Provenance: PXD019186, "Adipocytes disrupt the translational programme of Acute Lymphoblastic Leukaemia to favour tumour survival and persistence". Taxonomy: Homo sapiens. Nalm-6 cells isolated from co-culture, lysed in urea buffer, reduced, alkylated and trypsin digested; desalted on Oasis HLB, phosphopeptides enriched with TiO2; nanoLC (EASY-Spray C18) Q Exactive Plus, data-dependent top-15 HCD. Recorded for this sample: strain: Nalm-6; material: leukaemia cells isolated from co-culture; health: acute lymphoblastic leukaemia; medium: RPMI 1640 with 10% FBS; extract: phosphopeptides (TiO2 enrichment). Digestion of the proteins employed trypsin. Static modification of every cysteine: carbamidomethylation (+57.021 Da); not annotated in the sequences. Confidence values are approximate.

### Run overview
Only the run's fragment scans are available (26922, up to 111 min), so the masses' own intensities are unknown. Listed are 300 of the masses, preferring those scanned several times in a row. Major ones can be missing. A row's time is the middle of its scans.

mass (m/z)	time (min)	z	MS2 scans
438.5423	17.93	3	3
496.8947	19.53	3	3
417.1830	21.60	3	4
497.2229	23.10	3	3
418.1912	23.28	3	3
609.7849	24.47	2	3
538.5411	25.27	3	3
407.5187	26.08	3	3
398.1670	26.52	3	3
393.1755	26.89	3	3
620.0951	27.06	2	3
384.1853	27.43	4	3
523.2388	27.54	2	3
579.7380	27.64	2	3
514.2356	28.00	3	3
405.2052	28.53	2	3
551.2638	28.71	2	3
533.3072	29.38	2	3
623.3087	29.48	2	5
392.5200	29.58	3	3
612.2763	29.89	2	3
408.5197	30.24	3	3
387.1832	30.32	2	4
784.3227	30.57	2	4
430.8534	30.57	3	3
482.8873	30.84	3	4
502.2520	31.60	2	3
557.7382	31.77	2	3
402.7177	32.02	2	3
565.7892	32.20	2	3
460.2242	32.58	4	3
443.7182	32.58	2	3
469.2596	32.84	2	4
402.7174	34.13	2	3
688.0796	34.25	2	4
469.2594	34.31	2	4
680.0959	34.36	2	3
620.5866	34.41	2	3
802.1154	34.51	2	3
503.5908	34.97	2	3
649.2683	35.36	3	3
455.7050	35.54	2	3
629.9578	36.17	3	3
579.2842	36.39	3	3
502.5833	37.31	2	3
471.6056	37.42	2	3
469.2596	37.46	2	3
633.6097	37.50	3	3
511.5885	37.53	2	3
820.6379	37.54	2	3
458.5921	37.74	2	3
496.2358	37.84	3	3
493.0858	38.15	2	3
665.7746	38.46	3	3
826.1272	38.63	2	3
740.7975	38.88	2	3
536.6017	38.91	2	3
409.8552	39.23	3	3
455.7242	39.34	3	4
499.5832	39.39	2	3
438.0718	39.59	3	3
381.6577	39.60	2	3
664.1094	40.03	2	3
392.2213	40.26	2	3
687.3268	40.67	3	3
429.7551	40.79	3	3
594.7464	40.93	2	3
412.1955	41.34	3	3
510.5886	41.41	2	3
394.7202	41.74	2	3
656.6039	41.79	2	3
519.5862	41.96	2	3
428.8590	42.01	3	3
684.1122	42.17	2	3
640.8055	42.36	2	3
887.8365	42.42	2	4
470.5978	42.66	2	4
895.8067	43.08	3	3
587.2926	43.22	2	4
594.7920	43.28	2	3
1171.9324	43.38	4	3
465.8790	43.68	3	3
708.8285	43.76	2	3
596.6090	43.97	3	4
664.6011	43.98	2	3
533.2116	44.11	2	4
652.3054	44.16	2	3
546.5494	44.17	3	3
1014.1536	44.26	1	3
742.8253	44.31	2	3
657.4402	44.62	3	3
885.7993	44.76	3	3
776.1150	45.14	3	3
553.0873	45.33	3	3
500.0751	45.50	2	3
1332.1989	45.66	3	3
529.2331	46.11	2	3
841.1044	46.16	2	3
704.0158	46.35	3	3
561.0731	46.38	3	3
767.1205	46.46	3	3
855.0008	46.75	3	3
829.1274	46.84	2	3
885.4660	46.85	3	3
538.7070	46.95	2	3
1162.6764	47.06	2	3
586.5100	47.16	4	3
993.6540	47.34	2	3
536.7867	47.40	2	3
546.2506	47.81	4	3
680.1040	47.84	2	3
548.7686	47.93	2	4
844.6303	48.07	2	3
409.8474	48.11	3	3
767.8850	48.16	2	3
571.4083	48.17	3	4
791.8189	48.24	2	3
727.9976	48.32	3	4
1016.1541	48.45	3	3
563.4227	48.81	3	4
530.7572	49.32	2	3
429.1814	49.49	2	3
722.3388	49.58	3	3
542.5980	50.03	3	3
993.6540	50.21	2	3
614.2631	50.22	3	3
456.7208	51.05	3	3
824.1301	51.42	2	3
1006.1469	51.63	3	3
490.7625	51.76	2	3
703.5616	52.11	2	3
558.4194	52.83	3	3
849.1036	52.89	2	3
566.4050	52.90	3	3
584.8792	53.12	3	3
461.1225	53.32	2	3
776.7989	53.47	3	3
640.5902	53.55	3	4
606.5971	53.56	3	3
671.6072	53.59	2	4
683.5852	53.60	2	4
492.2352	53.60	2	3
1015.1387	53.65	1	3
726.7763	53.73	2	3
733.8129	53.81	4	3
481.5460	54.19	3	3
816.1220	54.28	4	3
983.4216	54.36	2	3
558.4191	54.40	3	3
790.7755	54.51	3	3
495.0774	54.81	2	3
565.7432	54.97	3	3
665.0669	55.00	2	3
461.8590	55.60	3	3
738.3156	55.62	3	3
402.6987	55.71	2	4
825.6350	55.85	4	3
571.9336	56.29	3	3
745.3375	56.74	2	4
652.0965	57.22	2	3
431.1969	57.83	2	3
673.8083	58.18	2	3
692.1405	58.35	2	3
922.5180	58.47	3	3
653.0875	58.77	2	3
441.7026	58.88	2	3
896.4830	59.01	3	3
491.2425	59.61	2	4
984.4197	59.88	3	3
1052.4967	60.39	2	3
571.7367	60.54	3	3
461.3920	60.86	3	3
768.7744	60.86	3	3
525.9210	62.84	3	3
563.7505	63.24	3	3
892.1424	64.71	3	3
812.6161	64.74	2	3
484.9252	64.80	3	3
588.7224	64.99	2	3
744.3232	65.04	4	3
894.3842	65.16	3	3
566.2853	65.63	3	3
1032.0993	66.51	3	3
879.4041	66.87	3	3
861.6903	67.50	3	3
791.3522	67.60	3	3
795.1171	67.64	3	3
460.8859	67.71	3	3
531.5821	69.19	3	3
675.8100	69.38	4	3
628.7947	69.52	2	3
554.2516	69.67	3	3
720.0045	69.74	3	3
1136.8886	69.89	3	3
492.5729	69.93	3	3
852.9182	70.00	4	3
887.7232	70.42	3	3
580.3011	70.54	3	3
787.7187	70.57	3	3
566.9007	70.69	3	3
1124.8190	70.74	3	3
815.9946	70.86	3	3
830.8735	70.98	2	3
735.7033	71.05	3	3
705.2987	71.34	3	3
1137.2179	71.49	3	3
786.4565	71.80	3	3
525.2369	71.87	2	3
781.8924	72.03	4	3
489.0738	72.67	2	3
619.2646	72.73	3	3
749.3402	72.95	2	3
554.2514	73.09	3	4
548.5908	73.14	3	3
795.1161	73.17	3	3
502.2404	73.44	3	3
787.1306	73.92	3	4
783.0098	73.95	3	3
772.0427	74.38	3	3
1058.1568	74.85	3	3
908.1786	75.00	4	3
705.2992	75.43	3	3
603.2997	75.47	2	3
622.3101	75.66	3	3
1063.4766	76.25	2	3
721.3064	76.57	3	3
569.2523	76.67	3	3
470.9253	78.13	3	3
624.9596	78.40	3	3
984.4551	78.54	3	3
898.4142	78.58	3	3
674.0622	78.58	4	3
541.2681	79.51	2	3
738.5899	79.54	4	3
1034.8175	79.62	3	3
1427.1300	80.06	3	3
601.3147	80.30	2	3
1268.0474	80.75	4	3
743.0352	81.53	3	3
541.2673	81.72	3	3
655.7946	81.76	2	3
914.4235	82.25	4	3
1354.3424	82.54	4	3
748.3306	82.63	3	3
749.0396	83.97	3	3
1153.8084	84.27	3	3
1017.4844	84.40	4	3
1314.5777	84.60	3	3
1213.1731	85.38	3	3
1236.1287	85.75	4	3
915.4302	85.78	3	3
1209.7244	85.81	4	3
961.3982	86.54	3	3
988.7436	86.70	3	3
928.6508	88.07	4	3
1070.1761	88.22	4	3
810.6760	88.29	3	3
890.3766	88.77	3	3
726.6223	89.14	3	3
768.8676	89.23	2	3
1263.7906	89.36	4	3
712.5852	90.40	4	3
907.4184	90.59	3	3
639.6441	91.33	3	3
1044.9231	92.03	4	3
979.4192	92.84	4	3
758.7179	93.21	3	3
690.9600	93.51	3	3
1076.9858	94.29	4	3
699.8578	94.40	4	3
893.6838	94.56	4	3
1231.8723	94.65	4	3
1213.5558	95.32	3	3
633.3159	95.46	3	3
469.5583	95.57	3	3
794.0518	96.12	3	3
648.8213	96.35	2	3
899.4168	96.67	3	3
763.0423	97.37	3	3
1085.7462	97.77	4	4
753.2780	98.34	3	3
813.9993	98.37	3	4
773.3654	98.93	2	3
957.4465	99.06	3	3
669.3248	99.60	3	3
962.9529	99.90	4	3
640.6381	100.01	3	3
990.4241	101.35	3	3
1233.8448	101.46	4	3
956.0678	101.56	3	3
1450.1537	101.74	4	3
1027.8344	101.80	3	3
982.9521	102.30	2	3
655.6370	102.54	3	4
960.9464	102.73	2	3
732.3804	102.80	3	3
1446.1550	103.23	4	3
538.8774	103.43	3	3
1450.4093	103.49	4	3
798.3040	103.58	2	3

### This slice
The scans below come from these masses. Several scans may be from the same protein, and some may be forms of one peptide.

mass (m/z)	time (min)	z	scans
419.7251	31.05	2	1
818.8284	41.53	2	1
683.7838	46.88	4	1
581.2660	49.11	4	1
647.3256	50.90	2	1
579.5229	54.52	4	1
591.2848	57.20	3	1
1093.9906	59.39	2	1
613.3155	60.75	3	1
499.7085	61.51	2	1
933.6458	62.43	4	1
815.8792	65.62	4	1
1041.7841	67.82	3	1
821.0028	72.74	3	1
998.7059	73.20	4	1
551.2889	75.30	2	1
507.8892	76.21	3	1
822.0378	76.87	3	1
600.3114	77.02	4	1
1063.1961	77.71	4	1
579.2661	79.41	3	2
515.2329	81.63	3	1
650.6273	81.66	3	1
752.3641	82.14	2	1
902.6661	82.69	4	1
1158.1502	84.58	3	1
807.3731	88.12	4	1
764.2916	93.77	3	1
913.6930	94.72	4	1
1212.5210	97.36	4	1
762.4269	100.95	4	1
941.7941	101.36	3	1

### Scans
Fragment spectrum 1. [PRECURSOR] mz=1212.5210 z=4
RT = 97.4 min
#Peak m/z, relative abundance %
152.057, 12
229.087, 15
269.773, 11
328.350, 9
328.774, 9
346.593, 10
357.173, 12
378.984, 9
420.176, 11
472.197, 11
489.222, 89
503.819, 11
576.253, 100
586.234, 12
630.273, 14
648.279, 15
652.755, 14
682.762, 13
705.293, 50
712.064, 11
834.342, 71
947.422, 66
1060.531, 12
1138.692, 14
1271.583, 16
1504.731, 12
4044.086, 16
Fragment annotation: none
Best candidate: no confident match

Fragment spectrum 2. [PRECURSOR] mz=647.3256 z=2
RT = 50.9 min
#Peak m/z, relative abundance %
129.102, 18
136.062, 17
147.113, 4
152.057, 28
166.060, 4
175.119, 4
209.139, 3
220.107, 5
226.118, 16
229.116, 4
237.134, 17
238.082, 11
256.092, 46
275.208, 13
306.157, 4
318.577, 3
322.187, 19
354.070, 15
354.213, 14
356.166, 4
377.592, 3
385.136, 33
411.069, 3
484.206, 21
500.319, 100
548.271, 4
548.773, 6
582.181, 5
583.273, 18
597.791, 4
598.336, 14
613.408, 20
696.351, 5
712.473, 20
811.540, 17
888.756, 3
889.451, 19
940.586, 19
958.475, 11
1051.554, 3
Fragment annotation: 147.113 (y1 +K), 275.208 (y2 +K), 500.319 (y4 +PQ), 613.408 (y5 +I), 712.473 (y6 +V), 811.540 (y7 +V), 940.586 (y8 +E), 354.070 (b3 +S[Phospho]GE), 582.181 (b5 +EV), 129.102 (y1-H2O), 256.092 (b3-H3PO4), 385.136 (b4-H3PO4), 484.206 (b5-H3PO4), 583.273 (b6-H3PO4), 696.351 (b7-H3PO4), 598.336 (p-H3PO4²⁺), 226.118 (PQ internal), 354.213 (PQK internal)
Best candidate: S[Phospho]GEEVVIPQKK
How sure: firm, 99%
From: Nucleolin (NCL, P19338)

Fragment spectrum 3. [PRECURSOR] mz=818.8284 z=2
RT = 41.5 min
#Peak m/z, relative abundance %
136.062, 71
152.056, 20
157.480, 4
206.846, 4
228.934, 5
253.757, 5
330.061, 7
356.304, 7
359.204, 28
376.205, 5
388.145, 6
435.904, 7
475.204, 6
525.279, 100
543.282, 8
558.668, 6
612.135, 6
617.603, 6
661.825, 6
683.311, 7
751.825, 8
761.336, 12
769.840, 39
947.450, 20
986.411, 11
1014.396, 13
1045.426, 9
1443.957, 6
Fragment annotation: 359.204 (y3 +PSR), 1045.426 (y10), 1014.396 (b11), 525.279 (y5-H3PO4), 947.450 (y10-H3PO4), 388.145 (b5-H2O), 986.411 (a11), 769.840 (p-H3PO4²⁺)
Best candidate: SSSGSWGNGGHPS[Phospho]PSR
How sure: tentative, 60%
From: Transcription factor 4 (TCF4, P15884), if the peptide is right

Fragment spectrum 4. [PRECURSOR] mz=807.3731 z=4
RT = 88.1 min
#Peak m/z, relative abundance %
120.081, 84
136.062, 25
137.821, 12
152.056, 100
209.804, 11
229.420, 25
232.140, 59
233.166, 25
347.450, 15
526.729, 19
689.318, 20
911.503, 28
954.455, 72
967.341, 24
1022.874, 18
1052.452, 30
Fragment annotation: 232.140 (y2 +GR), 689.318 (y7), 1052.452 (y10 +PVS[Phospho]), 526.729 (y10²⁺), 954.455 (y10-H3PO4), 911.503 (b8-H3PO4), 120.081 (F immonium)
Best candidate: FSVIRPQT[Phospho]PPPQTPSSCLTPVS[Phospho]PGTSDGR
How sure: speculative, 25%
Runners-up: FS[Phospho]VIRPQTPPPQTPSSCLTPVS[Phospho]PGTSDGR (speculative, 20%); FSVIRPQTPPPQT[Phospho]PSSCLTPVS[Phospho]PGTSDGR (speculative, 5%)
Too few site-determining ions to place the modification firmly.
From: Structure-specific endonuclease subunit SLX4 (SLX4, Q8IY92), if the peptide is right

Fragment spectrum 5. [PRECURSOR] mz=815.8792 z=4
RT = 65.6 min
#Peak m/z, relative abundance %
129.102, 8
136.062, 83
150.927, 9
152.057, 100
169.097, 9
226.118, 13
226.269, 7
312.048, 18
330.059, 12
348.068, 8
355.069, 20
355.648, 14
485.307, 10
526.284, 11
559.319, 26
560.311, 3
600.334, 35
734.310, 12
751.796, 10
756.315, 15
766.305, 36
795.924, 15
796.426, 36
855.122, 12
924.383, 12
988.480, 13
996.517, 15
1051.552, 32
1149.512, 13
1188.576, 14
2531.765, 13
Fragment annotation: 559.319 (y5), 485.307 (b5), 600.334 (b6 +D), 1188.576 (b12), 796.426 (y8-H3PO4), 1051.552 (y11-H3PO4), 526.284 (y11-H3PO4²⁺)
Best candidate: KASVVDPSTESSPAPQEGSEQPASPAS[Phospho]PLSSR
How sure: tentative, 60%
From: TBC1 domain family member 9B (TBC1D9B, Q66K14), if the peptide is right

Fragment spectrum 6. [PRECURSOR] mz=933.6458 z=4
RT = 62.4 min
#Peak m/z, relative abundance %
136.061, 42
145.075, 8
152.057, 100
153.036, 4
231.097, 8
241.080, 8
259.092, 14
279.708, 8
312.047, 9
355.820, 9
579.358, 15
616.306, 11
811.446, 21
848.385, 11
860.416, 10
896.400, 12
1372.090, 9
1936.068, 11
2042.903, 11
Fragment annotation: 579.358 (y5), 860.416 (y15²⁺), 259.092 (b2 +EE), 811.446 (y15-H3PO4²⁺), 241.080 (b2-H2O), 231.097 (a2)
Best candidate: EELNGAMEHTNSNESDSS[Phospho]PGRS[Phospho]PMQAVHPVHVK
How sure: speculative, 35%
Runners-up: EELNGAMEHTNSNES[Phospho]DSSPGRS[Phospho]PMQAVHPVHVK (speculative, 5%); EELNGAMEHTNS[Phospho]NESDSSPGRS[Phospho]PMQAVHPVHVK (speculative, 5%)
Too few site-determining ions to place the modification firmly.
From: Forkhead box protein P1 (FOXP1, Q9H334), if the peptide is right

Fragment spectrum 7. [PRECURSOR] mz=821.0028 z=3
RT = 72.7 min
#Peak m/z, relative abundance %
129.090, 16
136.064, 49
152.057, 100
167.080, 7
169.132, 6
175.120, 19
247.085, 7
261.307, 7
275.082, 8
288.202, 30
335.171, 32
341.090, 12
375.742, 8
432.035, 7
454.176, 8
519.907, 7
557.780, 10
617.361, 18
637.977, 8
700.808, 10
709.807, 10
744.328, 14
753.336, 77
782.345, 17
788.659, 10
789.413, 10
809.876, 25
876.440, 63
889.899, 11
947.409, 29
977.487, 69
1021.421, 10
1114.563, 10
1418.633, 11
Fragment annotation: 175.120 (y1 +R), 288.202 (y2 +L), 617.361 (y5 +SLE), 789.413 (y7 +GD), 876.440 (y8 +S), 977.487 (y9 +T), 1114.563 (y10 +H), 557.780 (y10²⁺), 1418.633 (y13 +SGC), 709.807 (y13²⁺), 753.336 (y14²⁺ +S), 809.876 (y15²⁺ +I), 889.899 (y16²⁺ +C), 700.808 (y13-H2O²⁺), 744.328 (y14-H2O²⁺), 247.085 (NC-CO internal), 275.082 (NC internal)
Best candidate: QCS[Phospho]LNCISSGCHTSGDSLELR
How sure: firm, 98%
From: Protein TASOR 2 (TASOR2, Q5VWN6)

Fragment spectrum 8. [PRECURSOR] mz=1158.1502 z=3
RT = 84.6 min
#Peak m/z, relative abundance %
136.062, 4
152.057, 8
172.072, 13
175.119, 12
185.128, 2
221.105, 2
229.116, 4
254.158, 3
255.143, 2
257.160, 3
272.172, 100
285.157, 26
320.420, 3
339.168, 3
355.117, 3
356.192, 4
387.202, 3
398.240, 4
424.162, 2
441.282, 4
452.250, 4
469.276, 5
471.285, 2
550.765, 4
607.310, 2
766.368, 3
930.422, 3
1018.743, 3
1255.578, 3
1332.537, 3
Fragment annotation: 175.119 (y1 +R), 272.172 (y2 +P), 387.202 (y3 +D), 930.422 (y8), 172.072 (b2 +NG), 285.157 (b3 +I), 398.240 (b4 +L), 469.276 (b5 +A), 255.143 (y2-NH3), 1332.537 (y25-H3PO4²⁺), 452.250 (b5-NH3), 257.160 (a3), 441.282 (a5), 185.128 (LA internal)
Best candidate: NGILAIEGTGSDVDDDMS[Phospho]GDEKQDNESNVDPR
How sure: speculative, 30%
Runners-up: NGILAIEGTGS[Phospho]DVDDDMSGDEKQDNESNVDPR (speculative, 30%); NGILAIEGT[Phospho]GSDVDDDMSGDEKQDNESNVDPR (speculative, 20%); NGILAIEGTGSDVDDDMSGDEKQDNES[Phospho]NVDPR (speculative, 10%)
Too few site-determining ions to place the modification firmly.
From: Ubiquitin carboxyl-terminal hydrolase 9X (USP9X, Q93008)

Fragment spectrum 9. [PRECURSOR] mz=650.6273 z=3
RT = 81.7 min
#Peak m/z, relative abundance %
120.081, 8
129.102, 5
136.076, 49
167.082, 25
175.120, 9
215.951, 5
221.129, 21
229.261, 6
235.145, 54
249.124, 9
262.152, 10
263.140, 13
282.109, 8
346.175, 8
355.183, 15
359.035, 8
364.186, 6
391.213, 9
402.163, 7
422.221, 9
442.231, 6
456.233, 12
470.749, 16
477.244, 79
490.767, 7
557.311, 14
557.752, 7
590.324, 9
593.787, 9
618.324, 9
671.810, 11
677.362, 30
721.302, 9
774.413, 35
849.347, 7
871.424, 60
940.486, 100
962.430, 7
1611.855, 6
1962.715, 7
Fragment annotation: 175.120 (y1 +R), 262.152 (y2 +S), 477.244 (y5 +GSA), 590.324 (y6 +I), 677.362 (y7 +S), 774.413 (y8 +P), 263.140 (b2 +VY), 364.186 (b3 +T), 422.221 (y9-H3PO4²⁺), 940.486 (y10-H3PO4), 470.749 (y10-H3PO4²⁺), 346.175 (b3-H2O), 235.145 (a2), 221.129 (TF-CO internal), 249.124 (TF internal), 402.163 (TDNA internal), 442.231 (PSIGS internal), 120.081 (F immonium), 136.076 (Y immonium)
Best candidate: VYTFTDNAPS[Phospho]PSIGSASR
How sure: firm, 99%
From: Zinc finger protein 608 (ZNF608, Q9ULD9)

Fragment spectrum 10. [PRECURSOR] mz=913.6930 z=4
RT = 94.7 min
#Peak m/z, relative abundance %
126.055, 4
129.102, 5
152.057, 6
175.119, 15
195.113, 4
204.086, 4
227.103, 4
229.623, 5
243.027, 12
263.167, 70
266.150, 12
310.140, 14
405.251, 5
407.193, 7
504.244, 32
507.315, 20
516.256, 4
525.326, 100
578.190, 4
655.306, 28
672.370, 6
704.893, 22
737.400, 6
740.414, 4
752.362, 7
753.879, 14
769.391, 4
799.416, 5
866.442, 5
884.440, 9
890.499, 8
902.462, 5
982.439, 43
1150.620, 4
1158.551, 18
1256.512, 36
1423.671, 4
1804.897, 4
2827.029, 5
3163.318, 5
Fragment annotation: 175.119 (y1 +R), 525.326 (y4 +PPR), 263.167 (y4²⁺), 737.400 (y6 +PD), 753.879 (y13²⁺), 902.462 (y16²⁺ +LLA), 799.416 (y22³⁺), 1256.512 (b11), 507.315 (y4-H2O), 704.893 (y13-H3PO4²⁺), 740.414 (y14-H3PO4²⁺), 655.306 (b6-H3PO4), 752.362 (b7-H3PO4), 1158.551 (b11-H3PO4), 1423.671 (b14-H3PO4), 195.113 (PP internal), 227.103 (PE internal), 266.150 (PPA internal), 310.140 (PPD internal), 405.251 (PPPL internal), 407.193 (PPPD internal), 504.244 (PPPPD internal), 578.190 (PST[Phospho]PD internal)
Best candidate: KQDAET[Phospho]PPPPDPPAPETLLAPPPLPST[Phospho]PDPPRR
How sure: fair, 65%
Runners-up: KQDAET[Phospho]PPPPDPPAPETLLAPPPLPS[Phospho]TPDPPRR (speculative, 20%)
Too few site-determining ions to place the modification firmly.
From: Proline and serine-rich protein 2 (PROSER2, Q86WR7)

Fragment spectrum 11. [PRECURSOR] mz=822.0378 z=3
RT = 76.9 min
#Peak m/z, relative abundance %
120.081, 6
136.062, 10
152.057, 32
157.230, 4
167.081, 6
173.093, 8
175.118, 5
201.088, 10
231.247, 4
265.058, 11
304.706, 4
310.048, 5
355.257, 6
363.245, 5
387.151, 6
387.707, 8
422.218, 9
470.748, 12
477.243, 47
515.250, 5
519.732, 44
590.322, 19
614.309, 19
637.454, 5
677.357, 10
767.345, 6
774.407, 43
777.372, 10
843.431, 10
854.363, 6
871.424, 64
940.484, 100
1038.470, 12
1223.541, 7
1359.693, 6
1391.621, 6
Compared with scan 9, the neutral mass is about 514.23 Da heavier. Shared peaks include that scan's y1, y5, y6, y7 and y8. Shifted by that mass: that scan's b2 to 777.372 (b7 here).
Fragment annotation: 175.118 (y1 +R), 477.243 (y5), 590.322 (y6 +I), 677.357 (y7 +S), 774.407 (y8 +P), 387.707 (y8²⁺), 1038.470 (y10 +PS[Phospho]), 519.732 (y10²⁺), 1223.541 (y12 +NA), 201.088 (b2 +AE), 387.151 (b4 +AD), 515.250 (b5 +K), 614.309 (b6 +V), 777.372 (b7 +Y), 843.431 (y9-H3PO4), 422.218 (y9-H3PO4²⁺), 940.484 (y10-H3PO4), 470.748 (y10-H3PO4²⁺), 173.093 (a2), 265.058 (PS[Phospho] internal), 120.081 (F immonium)
Best candidate: AEADKVYTFTDNAPS[Phospho]PSIGSASR
How sure: firm, 99%
From: Zinc finger protein 608 (ZNF608, Q9ULD9)

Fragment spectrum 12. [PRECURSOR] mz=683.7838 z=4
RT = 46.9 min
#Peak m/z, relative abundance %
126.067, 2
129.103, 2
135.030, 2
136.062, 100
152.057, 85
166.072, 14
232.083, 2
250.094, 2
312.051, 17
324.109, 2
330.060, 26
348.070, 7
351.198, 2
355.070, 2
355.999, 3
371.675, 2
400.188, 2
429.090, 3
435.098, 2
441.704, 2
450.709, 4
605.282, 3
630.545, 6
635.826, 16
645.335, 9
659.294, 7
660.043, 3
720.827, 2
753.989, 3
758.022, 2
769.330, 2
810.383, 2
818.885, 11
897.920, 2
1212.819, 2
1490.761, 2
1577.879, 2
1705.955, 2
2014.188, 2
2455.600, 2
Fragment annotation: 645.335 (y6), 324.109 (b2 +RS[Phospho]), 605.282 (b5 +PAL), 371.675 (b6²⁺ +H), 400.188 (b7²⁺ +G), 351.198 (b7-H3PO4²⁺), 441.704 (b8-H3PO4²⁺), 659.294 (p-H3PO4⁴⁺)
Best candidate: RS[Phospho]PALHGT[Phospho]PTAGCGSRGPS[Phospho]PSASQR
How sure: tentative, 55%
Runners-up: RS[Phospho]PALHGTPTAGCGS[Phospho]RGPS[Phospho]PSASQR (speculative, 15%); RS[Phospho]PALHGT[Phospho]PTAGCGS[Phospho]RGPSPSASQR (speculative, 10%); RS[Phospho]PALHGTPT[Phospho]AGCGSRGPS[Phospho]PSASQR (speculative, 5%)
Too few site-determining ions to place the modification firmly.
From: Structure-specific endonuclease subunit SLX4 (SLX4, Q8IY92)

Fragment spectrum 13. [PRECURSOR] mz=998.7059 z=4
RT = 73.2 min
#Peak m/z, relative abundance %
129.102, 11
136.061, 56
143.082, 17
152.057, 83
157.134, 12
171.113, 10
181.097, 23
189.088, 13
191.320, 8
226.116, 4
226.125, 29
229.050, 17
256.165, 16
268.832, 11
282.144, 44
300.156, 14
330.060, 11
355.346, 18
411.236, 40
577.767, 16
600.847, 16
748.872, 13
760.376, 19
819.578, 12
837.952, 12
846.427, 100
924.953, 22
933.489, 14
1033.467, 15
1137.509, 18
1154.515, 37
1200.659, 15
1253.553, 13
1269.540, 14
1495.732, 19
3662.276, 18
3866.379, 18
Fragment annotation: 760.376 (y6), 1154.515 (y9 +CPH), 577.767 (y9²⁺), 1269.540 (y10 +D), 1495.732 (y12 +LI), 846.427 (y14²⁺ +PV), 189.088 (b2 +ST), 129.102 (y1-H2O), 1137.509 (y9-NH3), 924.953 (y16-NH3²⁺), 1033.467 (y18-NH3²⁺), 282.144 (TPT-H2O internal), 300.156 (TPT internal), 411.236 (PQGK internal)
Best candidate: STPTT[Phospho]PQGKPETTFLDQGCSSPVLIDCPHPNCNKK
How sure: speculative, 20%
Runners-up: STPTTPQGKPETTFLDQGCSS[Phospho]PVLIDCPHPNCNKK (speculative, 20%)
Too few site-determining ions to place the modification firmly.
From: Zinc finger protein 608 (ZNF608, Q9ULD9), if the peptide is right

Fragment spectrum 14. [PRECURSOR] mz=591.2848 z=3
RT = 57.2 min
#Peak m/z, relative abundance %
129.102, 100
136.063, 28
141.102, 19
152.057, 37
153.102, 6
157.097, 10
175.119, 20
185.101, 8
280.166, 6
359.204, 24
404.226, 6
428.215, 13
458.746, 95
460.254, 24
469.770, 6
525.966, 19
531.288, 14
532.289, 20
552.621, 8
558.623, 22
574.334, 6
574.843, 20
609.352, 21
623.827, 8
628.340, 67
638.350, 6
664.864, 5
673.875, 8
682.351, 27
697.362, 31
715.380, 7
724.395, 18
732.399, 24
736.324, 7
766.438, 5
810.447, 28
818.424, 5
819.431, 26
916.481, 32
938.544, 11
Fragment annotation: 175.119 (y1 +R), 359.204 (y3 +PS), 460.254 (y4 +T), 531.288 (y5 +A), 628.340 (y6 +P), 623.827 (y11²⁺), 736.324 (b6), 697.362 (y7-H3PO4), 810.447 (y8-H3PO4), 938.544 (y9-H3PO4), 469.770 (y9-H3PO4²⁺), 574.843 (y11-H3PO4²⁺), 428.215 (b4-H3PO4), 638.350 (b6-H3PO4), 766.438 (b7-H3PO4), 558.623 (p-H3PO4³⁺)
Best candidate: KTES[Phospho]PIKLS[Phospho]PATPSR
How sure: fair, 80%
Runners-up: KT[Phospho]ESPIKLS[Phospho]PATPSR (speculative, 15%)
Too few site-determining ions to place the modification firmly.
From: ATPase MORC2 (MORC2, Q9Y6X9)

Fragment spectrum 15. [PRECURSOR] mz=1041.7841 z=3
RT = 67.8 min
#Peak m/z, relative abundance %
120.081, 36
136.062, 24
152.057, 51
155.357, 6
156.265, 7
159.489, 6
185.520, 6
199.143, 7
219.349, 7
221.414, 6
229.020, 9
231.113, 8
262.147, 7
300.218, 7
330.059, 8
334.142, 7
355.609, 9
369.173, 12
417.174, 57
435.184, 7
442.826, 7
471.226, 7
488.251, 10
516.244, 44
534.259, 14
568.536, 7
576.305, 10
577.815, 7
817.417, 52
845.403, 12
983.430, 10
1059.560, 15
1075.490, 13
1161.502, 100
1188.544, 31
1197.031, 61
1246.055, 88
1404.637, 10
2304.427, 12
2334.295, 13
Fragment annotation: 262.147 (y2 +SR), 576.305 (y6), 817.417 (y9 +GPS), 1059.560 (y11 +NK), 334.142 (b3 +ADF), 435.184 (b4 +T), 534.259 (b5 +V), 1075.490 (y23-H3PO4²⁺), 1161.502 (y25-H3PO4²⁺), 1197.031 (y26-H3PO4²⁺), 417.174 (b4-H2O), 516.244 (b5-H2O), 199.143 (VV internal), 120.081 (F immonium)
Best candidate: ADFTVVAGDEGSSTTGGSS[Phospho]EENKGPSGSAVSR
How sure: speculative, 25%
Runners-up: ADFTVVAGDEGSSTTGGS[Phospho]SEENKGPSGSAVSR (speculative, 20%); ADFTVVAGDEGSS[Phospho]TTGGSSEENKGPSGSAVSR (speculative, 10%); ADFTVVAGDEGS[Phospho]STTGGSSEENKGPSGSAVSR (speculative, 10%)
Too few site-determining ions to place the modification firmly.
From: DNA ligase 3 (LIG3, P49916), if the peptide is right

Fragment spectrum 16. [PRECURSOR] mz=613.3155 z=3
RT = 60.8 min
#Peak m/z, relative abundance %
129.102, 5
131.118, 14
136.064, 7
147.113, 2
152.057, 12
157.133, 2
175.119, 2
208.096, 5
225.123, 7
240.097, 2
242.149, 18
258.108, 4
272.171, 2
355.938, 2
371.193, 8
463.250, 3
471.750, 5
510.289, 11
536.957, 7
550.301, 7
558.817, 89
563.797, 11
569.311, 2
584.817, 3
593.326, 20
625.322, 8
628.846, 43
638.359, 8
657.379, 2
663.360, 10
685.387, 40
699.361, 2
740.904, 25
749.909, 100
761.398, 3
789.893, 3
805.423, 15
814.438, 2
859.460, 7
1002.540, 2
Fragment annotation: 175.119 (y1 +R), 272.171 (y2 +P), 638.359 (y6), 510.289 (y10²⁺), 558.817 (y11²⁺ +P), 242.149 (b2 +LQ), 371.193 (b3 +E), 1002.540 (y10-NH3), 550.301 (y11-NH3²⁺), 593.326 (y12-H3PO4²⁺), 628.846 (y13-H3PO4²⁺), 685.387 (y14-H3PO4²⁺), 749.909 (y15-H3PO4²⁺), 789.893 (y15-H2O²⁺), 225.123 (b2-NH3), 240.097 (QE-H2O internal), 258.108 (QE internal)
Best candidate: LQELAS[Phospho]PPAGRPTPAPR
How sure: firm, 99%
From: MICAL-like protein 1 (MICALL1, Q8N3F8)

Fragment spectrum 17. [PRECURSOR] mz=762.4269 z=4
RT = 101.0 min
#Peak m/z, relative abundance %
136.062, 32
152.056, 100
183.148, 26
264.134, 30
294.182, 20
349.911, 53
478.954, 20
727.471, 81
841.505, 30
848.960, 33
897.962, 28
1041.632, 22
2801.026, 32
Fragment annotation: 727.471 (y7), 841.505 (y8 +N), 1041.632 (y10 +TV), 897.962 (b16²⁺), 264.134 (b3-H3PO4), 848.960 (b16-H3PO4²⁺)
Best candidate: S[Phospho]PPLKPIQPKPTIMGEPITVNPALVSLK picked at isotope +1
How sure: tentative, 60%
From: Zinc finger protein 608 (ZNF608, Q9ULD9), if the peptide is right

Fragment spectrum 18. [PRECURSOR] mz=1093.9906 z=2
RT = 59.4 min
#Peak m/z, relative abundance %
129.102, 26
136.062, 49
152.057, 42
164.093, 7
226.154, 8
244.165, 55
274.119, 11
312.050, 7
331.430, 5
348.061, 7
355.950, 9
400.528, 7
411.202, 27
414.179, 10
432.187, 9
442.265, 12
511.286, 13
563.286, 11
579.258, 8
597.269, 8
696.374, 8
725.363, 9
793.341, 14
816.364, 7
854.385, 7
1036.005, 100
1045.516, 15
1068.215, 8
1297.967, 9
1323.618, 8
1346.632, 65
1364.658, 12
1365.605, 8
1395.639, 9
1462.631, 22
Fragment annotation: 244.165 (y2 +PK), 442.265 (y4 +PT), 793.341 (y7 +PSS[Phospho]), 1462.631 (y14), 597.269 (b6), 725.363 (b7 +K), 1323.618 (b13), 129.102 (y1-H2O), 226.154 (y2-H2O), 511.286 (y5-H3PO4), 1364.658 (y14-H3PO4), 274.119 (b3-H2O), 579.258 (b6-H2O)
Best candidate: FSGFSAKPNNSGEAPSS[Phospho]PTPK
How sure: tentative, 55%
Runners-up: FSGFSAKPNNSGEAPSSPT[Phospho]PK (speculative, 20%); FSGFSAKPNNSGEAPS[Phospho]SPTPK (speculative, 15%)
Too few site-determining ions to place the modification firmly.
From: DNA ligase 3 (LIG3, P49916)

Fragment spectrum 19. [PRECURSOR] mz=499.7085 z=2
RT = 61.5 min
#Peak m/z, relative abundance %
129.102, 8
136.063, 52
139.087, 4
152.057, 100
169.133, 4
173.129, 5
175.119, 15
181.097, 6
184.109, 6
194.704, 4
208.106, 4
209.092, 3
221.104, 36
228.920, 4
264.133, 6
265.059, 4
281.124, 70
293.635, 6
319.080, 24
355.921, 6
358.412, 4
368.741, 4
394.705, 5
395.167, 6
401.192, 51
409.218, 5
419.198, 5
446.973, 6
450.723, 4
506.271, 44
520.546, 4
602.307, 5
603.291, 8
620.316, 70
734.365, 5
Fragment annotation: 175.119 (y1 +R), 409.218 (y3 +FS), 506.271 (y4 +P), 620.316 (y5 +N), 734.365 (y6 +N), 265.059 (b2 +S[Phospho]P), 602.307 (y5-H2O), 603.291 (y5-NH3), 281.124 (b3-H3PO4), 395.167 (b4-H3PO4), 450.723 (p-H3PO4²⁺)
Best candidate: S[Phospho]PNNPFSR
How sure: firm, 99%
From: Transcription termination factor 2 (TTF2, Q9UNY4)

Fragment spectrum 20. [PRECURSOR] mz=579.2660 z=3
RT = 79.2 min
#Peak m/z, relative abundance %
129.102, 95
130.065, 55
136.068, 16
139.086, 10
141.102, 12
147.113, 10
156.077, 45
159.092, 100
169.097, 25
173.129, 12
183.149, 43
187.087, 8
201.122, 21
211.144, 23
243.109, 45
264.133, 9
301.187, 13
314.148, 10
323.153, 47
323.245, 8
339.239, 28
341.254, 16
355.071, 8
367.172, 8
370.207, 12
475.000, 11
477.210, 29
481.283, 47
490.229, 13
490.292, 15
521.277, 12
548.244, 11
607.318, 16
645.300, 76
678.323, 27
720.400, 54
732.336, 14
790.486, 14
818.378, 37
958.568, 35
Fragment annotation: 156.077 (y1 +H), 243.109 (y2 +S), 314.148 (y3 +A), 477.210 (y4 +Y), 548.244 (y5 +A), 645.300 (y6 +P), 323.153 (y6²⁺), 732.336 (y7 +S), 818.378 (b8), 607.318 (b7-H3PO4), 720.400 (b8-H3PO4), 141.102 (PA-CO internal), 169.097 (PA internal), 490.229 (PAYAS internal), 159.092 (W immonium)
Best candidate: KAS[Phospho]PPSGLWSPAYASH
How sure: fair, 80%
Runners-up: KASPPS[Phospho]GLWSPAYASH (speculative, 20%)
Too few site-determining ions to place the modification firmly.
From: Nuclear pore membrane glycoprotein 210 (NUP210, Q8TEM1)

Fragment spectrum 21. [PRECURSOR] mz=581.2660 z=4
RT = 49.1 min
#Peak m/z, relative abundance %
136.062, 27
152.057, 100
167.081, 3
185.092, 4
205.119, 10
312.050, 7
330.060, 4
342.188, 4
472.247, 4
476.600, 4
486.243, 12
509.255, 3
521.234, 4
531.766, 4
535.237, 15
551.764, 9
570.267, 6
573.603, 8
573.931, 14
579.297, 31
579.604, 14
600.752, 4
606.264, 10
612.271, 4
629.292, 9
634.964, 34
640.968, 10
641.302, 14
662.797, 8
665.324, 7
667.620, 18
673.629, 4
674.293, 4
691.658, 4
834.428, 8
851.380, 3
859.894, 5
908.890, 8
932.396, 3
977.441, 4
Fragment annotation: 205.119 (y2 +VS), 342.188 (b3 +RGQ), 932.396 (b9), 535.237 (b10²⁺ +H), 600.752 (b11²⁺ +M), 612.271 (b17³⁺), 673.629 (b19³⁺ +PS), 579.297 (b6-H3PO4), 834.428 (b9-H3PO4), 486.243 (b10-H3PO4²⁺), 551.764 (b11-H3PO4²⁺), 908.890 (b17-H2O²⁺)
Best candidate: RGQPAS[Phospho]PSAHMVSHSHSPSVVS
How sure: good, 85%
From: Transcription cofactor vestigial-like protein 4 (VGLL4, Q14135)

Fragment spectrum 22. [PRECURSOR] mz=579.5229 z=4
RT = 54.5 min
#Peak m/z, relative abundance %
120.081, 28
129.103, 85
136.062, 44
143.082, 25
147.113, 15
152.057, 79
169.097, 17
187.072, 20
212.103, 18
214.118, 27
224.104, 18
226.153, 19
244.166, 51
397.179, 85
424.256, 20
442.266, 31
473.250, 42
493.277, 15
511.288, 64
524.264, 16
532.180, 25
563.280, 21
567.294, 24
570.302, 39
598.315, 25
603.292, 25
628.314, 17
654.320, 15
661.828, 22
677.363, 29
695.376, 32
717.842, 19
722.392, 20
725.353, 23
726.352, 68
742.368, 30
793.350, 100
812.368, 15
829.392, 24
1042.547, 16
Fragment annotation: 147.113 (y1 +K), 244.166 (y2 +P), 442.266 (y4 +PT), 793.350 (y7 +PSS[Phospho]), 397.179 (y7²⁺), 567.294 (b5), 654.320 (b6 +S), 661.828 (b13²⁺), 726.352 (b14²⁺ +E), 129.103 (y1-H2O), 226.153 (y2-H2O), 424.256 (y4-H2O), 511.288 (y5-H3PO4), 598.315 (y6-H3PO4), 695.376 (y7-H3PO4), 524.264 (b10-NH3²⁺), 717.842 (b14-NH3²⁺), 169.097 (AP internal), 187.072 (GE internal), 212.103 (PN internal), 120.081 (F immonium)
Best candidate: KFSGFSAKPNNSGEAPSS[Phospho]PTPK
How sure: good, 85%
Runners-up: KFSGFSAKPNNSGEAPSSPT[Phospho]PK (speculative, 10%)
Too few site-determining ions to place the modification firmly.
From: DNA ligase 3 (LIG3, P49916)

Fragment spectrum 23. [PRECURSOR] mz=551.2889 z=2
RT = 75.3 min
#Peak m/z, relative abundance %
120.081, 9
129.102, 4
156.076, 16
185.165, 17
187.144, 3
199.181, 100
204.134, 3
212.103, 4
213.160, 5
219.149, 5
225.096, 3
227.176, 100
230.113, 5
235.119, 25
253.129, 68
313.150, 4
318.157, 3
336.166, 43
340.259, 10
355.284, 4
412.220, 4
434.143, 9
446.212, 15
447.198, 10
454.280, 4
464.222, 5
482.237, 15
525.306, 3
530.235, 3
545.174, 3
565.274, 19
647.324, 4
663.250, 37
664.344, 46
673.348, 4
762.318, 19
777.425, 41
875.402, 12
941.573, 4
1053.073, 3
Fragment annotation: 156.076 (y1 +H), 253.129 (y2 +P), 434.143 (y3 +T[Phospho]), 663.250 (y5 +TQ), 762.318 (y6 +V), 875.402 (y7 +I), 227.176 (b2 +IL), 340.259 (b3 +I), 235.119 (y2-H2O), 336.166 (y3-H3PO4), 464.222 (y4-H3PO4), 545.174 (y4-NH3), 565.274 (y5-H3PO4), 664.344 (y6-H3PO4), 777.425 (y7-H3PO4), 199.181 (a2), 185.165 (IV-CO internal), 212.103 (TQ-H2O internal), 213.160 (IV internal), 230.113 (TQ internal)
Best candidate: ILIVTQT[Phospho]PH
How sure: firm, 99%
From: La-related protein 1 (LARP1, Q6PKG0)

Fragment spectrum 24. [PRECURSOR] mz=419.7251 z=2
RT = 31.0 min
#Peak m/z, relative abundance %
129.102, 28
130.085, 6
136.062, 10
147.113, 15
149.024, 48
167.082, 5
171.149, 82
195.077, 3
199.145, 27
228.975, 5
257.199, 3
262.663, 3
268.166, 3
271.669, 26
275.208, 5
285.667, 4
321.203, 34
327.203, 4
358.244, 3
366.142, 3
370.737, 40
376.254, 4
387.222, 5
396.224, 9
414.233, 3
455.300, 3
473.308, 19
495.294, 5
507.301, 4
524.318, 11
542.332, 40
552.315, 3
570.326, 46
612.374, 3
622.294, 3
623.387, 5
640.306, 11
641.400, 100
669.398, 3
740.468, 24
Fragment annotation: 147.113 (y1 +K), 275.208 (y2 +K), 376.254 (y3 +T), 473.308 (y4 +P), 640.306 (y5 +S[Phospho]), 199.145 (b2 +VV), 366.142 (b3 +S[Phospho]), 129.102 (y1-H2O), 130.085 (y1-NH3), 257.199 (y2-H2O), 358.244 (y3-H2O), 455.300 (y4-H2O), 542.332 (y5-H3PO4), 622.294 (y5-H2O), 271.669 (y5-H3PO4²⁺), 641.400 (y6-H3PO4), 321.203 (y6-H3PO4²⁺), 268.166 (b3-H3PO4), 171.149 (a2), 370.737 (p-H3PO4²⁺), 327.203 (PTK internal)
Best candidate: VVS[Phospho]PTKK
How sure: firm, 99%
From: Nucleolin (NCL, P19338)

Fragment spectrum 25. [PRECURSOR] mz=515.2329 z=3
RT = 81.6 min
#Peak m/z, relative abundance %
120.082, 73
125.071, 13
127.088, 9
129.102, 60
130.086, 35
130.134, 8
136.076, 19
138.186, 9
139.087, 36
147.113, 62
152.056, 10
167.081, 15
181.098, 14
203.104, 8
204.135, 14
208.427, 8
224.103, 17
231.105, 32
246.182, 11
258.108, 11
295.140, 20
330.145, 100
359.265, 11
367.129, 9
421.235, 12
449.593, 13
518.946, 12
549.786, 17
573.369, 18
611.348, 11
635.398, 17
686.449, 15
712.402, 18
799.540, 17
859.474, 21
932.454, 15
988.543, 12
Fragment annotation: 147.113 (y1 +K), 246.182 (y2 +V), 359.265 (y3 +L), 611.348 (y5 +DH), 712.402 (y6 +T), 859.474 (y7 +F), 129.102 (y1-H2O), 130.086 (y1-NH3), 421.235 (y7-H2O²⁺), 549.786 (y9-H2O²⁺), 167.081 (b2-H3PO4), 330.145 (b3-H3PO4), 258.108 (QE internal), 120.082 (F immonium), 136.076 (Y immonium)
Best candidate: S[Phospho]PYQEFTDHLVK
How sure: firm, 99%
From: Small ribosomal subunit protein uS5 (RPS2, P15880)

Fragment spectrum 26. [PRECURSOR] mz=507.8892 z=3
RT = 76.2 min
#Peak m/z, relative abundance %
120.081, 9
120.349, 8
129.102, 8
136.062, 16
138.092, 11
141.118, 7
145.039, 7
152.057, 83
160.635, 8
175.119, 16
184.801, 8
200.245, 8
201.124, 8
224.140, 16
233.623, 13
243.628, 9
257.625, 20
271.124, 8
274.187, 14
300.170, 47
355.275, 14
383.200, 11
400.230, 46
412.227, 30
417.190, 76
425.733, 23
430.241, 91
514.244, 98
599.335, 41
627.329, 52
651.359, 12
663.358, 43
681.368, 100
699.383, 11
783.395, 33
Fragment annotation: 175.119 (y1 +R), 274.187 (y2 +V), 417.190 (b3 +MRE), 514.244 (b4 +P), 257.625 (b4²⁺), 627.329 (b5 +L), 430.241 (y4-H3PO4), 271.124 (b2-NH3), 599.335 (a5), 201.124 (LS internal)
Best candidate: MREPLSS[Phospho]ISS[Phospho]VR
How sure: tentative, 55%
Runners-up: MREPLSS[Phospho]IS[Phospho]SVR (speculative, 20%); MREPLS[Phospho]SISS[Phospho]VR (speculative, 15%); MREPLS[Phospho]SIS[Phospho]SVR (speculative, 10%)
Too few site-determining ions to place the modification firmly.
From: Sphingosine 1-phosphate receptor 4 (S1PR4, O95977)

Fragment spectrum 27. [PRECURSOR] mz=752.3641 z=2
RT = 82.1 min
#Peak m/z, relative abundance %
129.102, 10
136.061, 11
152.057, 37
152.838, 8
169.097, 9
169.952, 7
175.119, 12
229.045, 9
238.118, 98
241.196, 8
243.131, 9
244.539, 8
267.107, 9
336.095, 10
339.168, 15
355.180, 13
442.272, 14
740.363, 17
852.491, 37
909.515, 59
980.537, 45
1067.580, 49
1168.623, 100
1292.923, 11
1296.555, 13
Fragment annotation: 175.119 (y1 +R), 442.272 (y4 +GLP), 852.491 (y8), 909.515 (y9 +G), 980.537 (y10 +A), 1067.580 (y11 +S), 1168.623 (y12 +T), 336.095 (b3 +S[Phospho]PA), 238.118 (b3-H3PO4), 339.168 (b4-H3PO4), 169.097 (PA internal)
Best candidate: S[Phospho]PATSAGPELAGLPR
How sure: firm, 99%
From: RNA-binding protein MEX3A (MEX3A, A1L020)

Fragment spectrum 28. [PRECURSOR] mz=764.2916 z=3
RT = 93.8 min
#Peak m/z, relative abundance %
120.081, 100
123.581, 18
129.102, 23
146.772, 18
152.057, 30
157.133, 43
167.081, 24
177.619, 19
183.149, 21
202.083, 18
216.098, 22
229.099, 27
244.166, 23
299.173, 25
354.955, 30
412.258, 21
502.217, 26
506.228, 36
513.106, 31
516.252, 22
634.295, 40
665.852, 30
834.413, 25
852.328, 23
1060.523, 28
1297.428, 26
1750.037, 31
Fragment annotation: 244.166 (y2 +PK), 506.228 (y4 +DM[Oxidation]), 634.295 (y5 +Q), 834.413 (y7 +SL), 129.102 (y1-H2O), 120.081 (F immonium)
Best candidate: SVAS[Phospho]NQSEMEFS[Phospho]SLQDM[Oxidation]PK
How sure: speculative, 15%
Runners-up: S[Phospho]VASNQSEMEFS[Phospho]SLQDM[Oxidation]PK (speculative, 15%); SVASNQS[Phospho]EMEFS[Phospho]SLQDM[Oxidation]PK (speculative, 10%); S[Phospho]VAS[Phospho]NQSEMEFSSLQDM[Oxidation]PK (speculative, 5%)
Too few site-determining ions to place the modification firmly.
From: Cell cycle and apoptosis regulator protein 2 (CCAR2, Q8N163), if the peptide is right

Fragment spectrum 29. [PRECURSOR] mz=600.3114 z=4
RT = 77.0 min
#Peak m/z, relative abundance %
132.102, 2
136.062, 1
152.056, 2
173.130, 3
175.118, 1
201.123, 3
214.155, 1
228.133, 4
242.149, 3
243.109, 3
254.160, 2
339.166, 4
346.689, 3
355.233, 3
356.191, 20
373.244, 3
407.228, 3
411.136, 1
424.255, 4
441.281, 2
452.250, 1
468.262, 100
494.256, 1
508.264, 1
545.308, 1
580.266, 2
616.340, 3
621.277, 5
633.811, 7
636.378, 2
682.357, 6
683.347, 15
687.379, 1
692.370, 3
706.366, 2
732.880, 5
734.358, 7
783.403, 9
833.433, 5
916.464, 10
Fragment annotation: 175.118 (y1 +R), 682.357 (y6), 468.262 (y8²⁺ +PR), 633.811 (y11²⁺ +ESD), 683.347 (y12²⁺ +V), 732.880 (y13²⁺ +V), 783.403 (y14²⁺ +T), 411.136 (b3 +SRS[Phospho]), 621.277 (b5 +PL), 734.358 (b6 +L), 833.433 (b7 +V), 254.160 (y2-H2O), 636.378 (b6-H3PO4), 916.464 (b8-H2O), 508.264 (b9-H2O²⁺), 706.366 (a6), 201.123 (VT internal)
Best candidate: SRS[Phospho]PLLVTVVESDPRPQGQPR
How sure: fair, 80%
Runners-up: S[Phospho]RSPLLVTVVESDPRPQGQPR (speculative, 15%)
Too few site-determining ions to place the modification firmly.
From: Protein TASOR 2 (TASOR2, Q5VWN6)

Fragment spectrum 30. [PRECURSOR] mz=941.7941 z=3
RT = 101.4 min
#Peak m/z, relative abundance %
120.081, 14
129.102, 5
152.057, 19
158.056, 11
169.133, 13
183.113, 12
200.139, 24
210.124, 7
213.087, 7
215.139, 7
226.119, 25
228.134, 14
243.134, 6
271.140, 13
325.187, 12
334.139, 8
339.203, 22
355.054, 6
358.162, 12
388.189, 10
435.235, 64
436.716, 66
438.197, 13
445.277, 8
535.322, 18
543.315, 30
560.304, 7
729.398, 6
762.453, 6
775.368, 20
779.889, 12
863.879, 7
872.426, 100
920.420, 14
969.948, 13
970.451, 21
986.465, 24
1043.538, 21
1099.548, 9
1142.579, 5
Fragment annotation: 435.235 (y3 +PYR), 775.368 (y6 +PQD), 388.189 (y6²⁺), 872.426 (y7 +P), 436.716 (y7²⁺), 986.465 (y8 +N), 1099.548 (y9 +L), 228.134 (b2 +QV), 325.187 (b3 +P), 762.453 (b7), 210.124 (b2-H2O), 200.139 (a2), 213.087 (PD internal), 226.119 (PQ internal), 339.203 (PQL internal), 438.197 (PPQD internal), 535.322 (PVPQL internal)
Best candidate: QVPVPQLPVQSATS[Phospho]PDLNPPQDPYR
How sure: fair, 70%
Runners-up: QVPVPQLPVQSAT[Phospho]SPDLNPPQDPYR (speculative, 10%); QVPVPQLPVQS[Phospho]ATSPDLNPPQDPYR (speculative, 10%)
Too few site-determining ions to place the modification firmly.
From: Transcription factor 4 (TCF4, P15884)

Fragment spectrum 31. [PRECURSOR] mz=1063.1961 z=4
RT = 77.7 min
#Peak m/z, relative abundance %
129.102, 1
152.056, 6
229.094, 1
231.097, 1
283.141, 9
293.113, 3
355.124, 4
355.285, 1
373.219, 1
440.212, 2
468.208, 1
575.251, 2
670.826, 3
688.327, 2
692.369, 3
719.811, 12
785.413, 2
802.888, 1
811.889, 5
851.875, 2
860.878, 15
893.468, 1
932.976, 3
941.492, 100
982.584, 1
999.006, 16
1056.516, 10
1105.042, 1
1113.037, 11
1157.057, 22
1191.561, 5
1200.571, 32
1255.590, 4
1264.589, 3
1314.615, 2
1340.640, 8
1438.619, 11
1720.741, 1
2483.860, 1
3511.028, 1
Fragment annotation: 982.584 (y8), 692.369 (y12²⁺), 785.413 (y14²⁺ +SV), 941.492 (y17²⁺ +PSQ), 999.006 (y18²⁺ +D), 1056.516 (y19²⁺ +D), 1157.057 (y21²⁺ +SN), 1200.571 (y22²⁺ +S), 1264.589 (y23²⁺ +Q), 932.976 (y17-NH3²⁺), 1191.561 (y22-H2O²⁺), 1255.590 (y23-H2O²⁺), 355.124 (b3-H2O), 468.208 (b4-H2O), 231.097 (a2)
Best candidate: EENIKDS[Phospho]S[Phospho]GQEDETQSSNDDPSQSVASQDAQEIIRPR
How sure: speculative, 25%
Runners-up: EENIKDS[Phospho]SGQEDETQS[Phospho]SNDDPSQSVASQDAQEIIRPR (speculative, 20%); EENIKDSS[Phospho]GQEDETQS[Phospho]SNDDPSQSVASQDAQEIIRPR (speculative, 15%); EENIKDS[Phospho]SGQEDET[Phospho]QSSNDDPSQSVASQDAQEIIRPR (speculative, 10%)
Too few site-determining ions to place the modification firmly.
From: Mesoderm induction early response protein 1 (MIER1, Q8N108), if the peptide is right

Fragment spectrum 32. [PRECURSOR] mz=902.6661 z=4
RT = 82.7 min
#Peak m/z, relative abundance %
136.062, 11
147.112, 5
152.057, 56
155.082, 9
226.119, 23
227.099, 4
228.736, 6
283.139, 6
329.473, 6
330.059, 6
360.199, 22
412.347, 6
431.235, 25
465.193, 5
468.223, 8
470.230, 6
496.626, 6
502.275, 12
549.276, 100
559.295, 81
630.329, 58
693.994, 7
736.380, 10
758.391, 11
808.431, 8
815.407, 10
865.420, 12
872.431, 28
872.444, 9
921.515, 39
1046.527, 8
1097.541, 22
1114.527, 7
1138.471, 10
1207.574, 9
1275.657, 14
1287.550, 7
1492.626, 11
Fragment annotation: 360.199 (y4), 431.235 (y5 +A), 502.275 (y6 +A), 559.295 (y7 +G), 630.329 (y8 +A), 758.391 (y10 +GA), 815.407 (y11 +G), 872.431 (y12 +G), 1097.541 (y15 +PGA), 549.276 (y15²⁺), 1138.471 (y27²⁺), 470.230 (b4), 808.431 (b7 +PLQ), 921.515 (b8 +L), 1275.657 (b12), 155.082 (PG internal), 226.119 (PGA internal), 283.139 (PGAG internal)
Best candidate: ESPRPLQLPGAEGPAIS[Phospho]DGEEGGGEPGAGGGAAGAAGAGR
How sure: good, 90%
From: La-related protein 1 (LARP1, Q6PKG0)

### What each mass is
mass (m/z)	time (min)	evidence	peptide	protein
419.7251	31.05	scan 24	VVS[Phospho]PTKK	NCL
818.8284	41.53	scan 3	SSSGSWGNGGHPS[Phospho]PSR (uncertain)	TCF4, if the peptide is right
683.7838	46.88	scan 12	RS[Phospho]PALHGT[Phospho]PTAGCGSRGPS[Phospho]PSASQR (site uncertain)	SLX4
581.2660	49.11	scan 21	RGQPAS[Phospho]PSAHMVSHSHSPSVVS	VGLL4
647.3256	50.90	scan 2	S[Phospho]GEEVVIPQKK	NCL
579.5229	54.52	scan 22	KFSGFSAKPNNSGEAPSS[Phospho]PTPK (site uncertain)	LIG3
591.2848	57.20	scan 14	KTES[Phospho]PIKLS[Phospho]PATPSR (site uncertain)	MORC2
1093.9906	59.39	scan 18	FSGFSAKPNNSGEAPSS[Phospho]PTPK (site uncertain)	LIG3
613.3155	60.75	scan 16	LQELAS[Phospho]PPAGRPTPAPR	MICALL1
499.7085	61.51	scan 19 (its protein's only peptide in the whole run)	S[Phospho]PNNPFSR	TTF2 (rests on one peptide)
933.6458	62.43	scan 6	EELNGAMEHTNSNESDSS[Phospho]PGRS[Phospho]PMQAVHPVHVK (only a guess)	FOXP1, if the peptide is right
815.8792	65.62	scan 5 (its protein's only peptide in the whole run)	KASVVDPSTESSPAPQEGSEQPASPAS[Phospho]PLSSR (uncertain)	TBC1D9B, if the peptide is right (rests on one peptide)
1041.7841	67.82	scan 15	ADFTVVAGDEGSSTTGGSS[Phospho]EENKGPSGSAVSR (only a guess)	LIG3, if the peptide is right
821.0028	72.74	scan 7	QCS[Phospho]LNCISSGCHTSGDSLELR	TASOR2
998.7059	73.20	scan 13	STPTT[Phospho]PQGKPETTFLDQGCSSPVLIDCPHPNCNKK (only a guess)	ZNF608, if the peptide is right
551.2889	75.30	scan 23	ILIVTQT[Phospho]PH	LARP1
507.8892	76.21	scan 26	MREPLSS[Phospho]ISS[Phospho]VR (site uncertain)	S1PR4
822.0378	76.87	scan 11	AEADKVYTFTDNAPS[Phospho]PSIGSASR	ZNF608
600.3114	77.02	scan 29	SRS[Phospho]PLLVTVVESDPRPQGQPR (site uncertain)	TASOR2
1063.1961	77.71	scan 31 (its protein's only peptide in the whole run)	EENIKDS[Phospho]S[Phospho]GQEDETQSSNDDPSQSVASQDAQEIIRPR (only a guess)	MIER1, if the peptide is right (rests on one peptide)
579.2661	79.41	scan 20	KAS[Phospho]PPSGLWSPAYASH (site uncertain)	NUP210
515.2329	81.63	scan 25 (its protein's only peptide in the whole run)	S[Phospho]PYQEFTDHLVK	RPS2 (rests on one peptide)
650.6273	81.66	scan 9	VYTFTDNAPS[Phospho]PSIGSASR	ZNF608
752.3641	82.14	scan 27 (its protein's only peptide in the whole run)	S[Phospho]PATSAGPELAGLPR	MEX3A (rests on one peptide)
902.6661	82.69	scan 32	ESPRPLQLPGAEGPAIS[Phospho]DGEEGGGEPGAGGGAAGAAGAGR	LARP1
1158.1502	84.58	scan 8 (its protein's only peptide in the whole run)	NGILAIEGTGSDVDDDMS[Phospho]GDEKQDNESNVDPR (site uncertain)	USP9X (rests on one peptide)
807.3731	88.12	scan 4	FSVIRPQT[Phospho]PPPQTPSSCLTPVS[Phospho]PGTSDGR (only a guess)	SLX4, if the peptide is right
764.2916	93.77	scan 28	SVAS[Phospho]NQSEMEFS[Phospho]SLQDM[Oxidation]PK (only a guess)	CCAR2, if the peptide is right
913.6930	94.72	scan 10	KQDAET[Phospho]PPPPDPPAPETLLAPPPLPST[Phospho]PDPPRR (site uncertain)	PROSER2
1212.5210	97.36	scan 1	unassigned	-
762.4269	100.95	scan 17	S[Phospho]PPLKPIQPKPTIMGEPITVNPALVSLK picked at isotope +1 (uncertain)	ZNF608, if the peptide is right
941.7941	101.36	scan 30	QVPVPQLPVQSATS[Phospho]PDLNPPQDPYR (site uncertain)	TCF4

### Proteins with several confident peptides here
- Scans 2 and 24: 2 peptides of Nucleolin (NCL, P19338). These scans cover residues 42-52 and 65-71 of its 710 residues.
- Scans 7 and 29: 2 peptides of Protein TASOR 2 (TASOR2, Q5VWN6). These scans cover residues 1218-1238 and 2035-2055 of its 2430 residues.
- Scans 9 and 11: 2 peptides of Zinc finger protein 608 (ZNF608, Q9ULD9). These scans cover residues 881-903 of its 1512 residues. Scans 13 and 17 may belong here too.
- Scans 18 and 22: 2 peptides of DNA ligase 3 (LIG3, P49916). These scans cover residues 225-246 of its 1009 residues. Scan 15 may belong here too.
- Scans 23 and 32: 2 peptides of La-related protein 1 (LARP1, Q6PKG0). These scans cover residues 74-113 and 643-651 of its 1096 residues.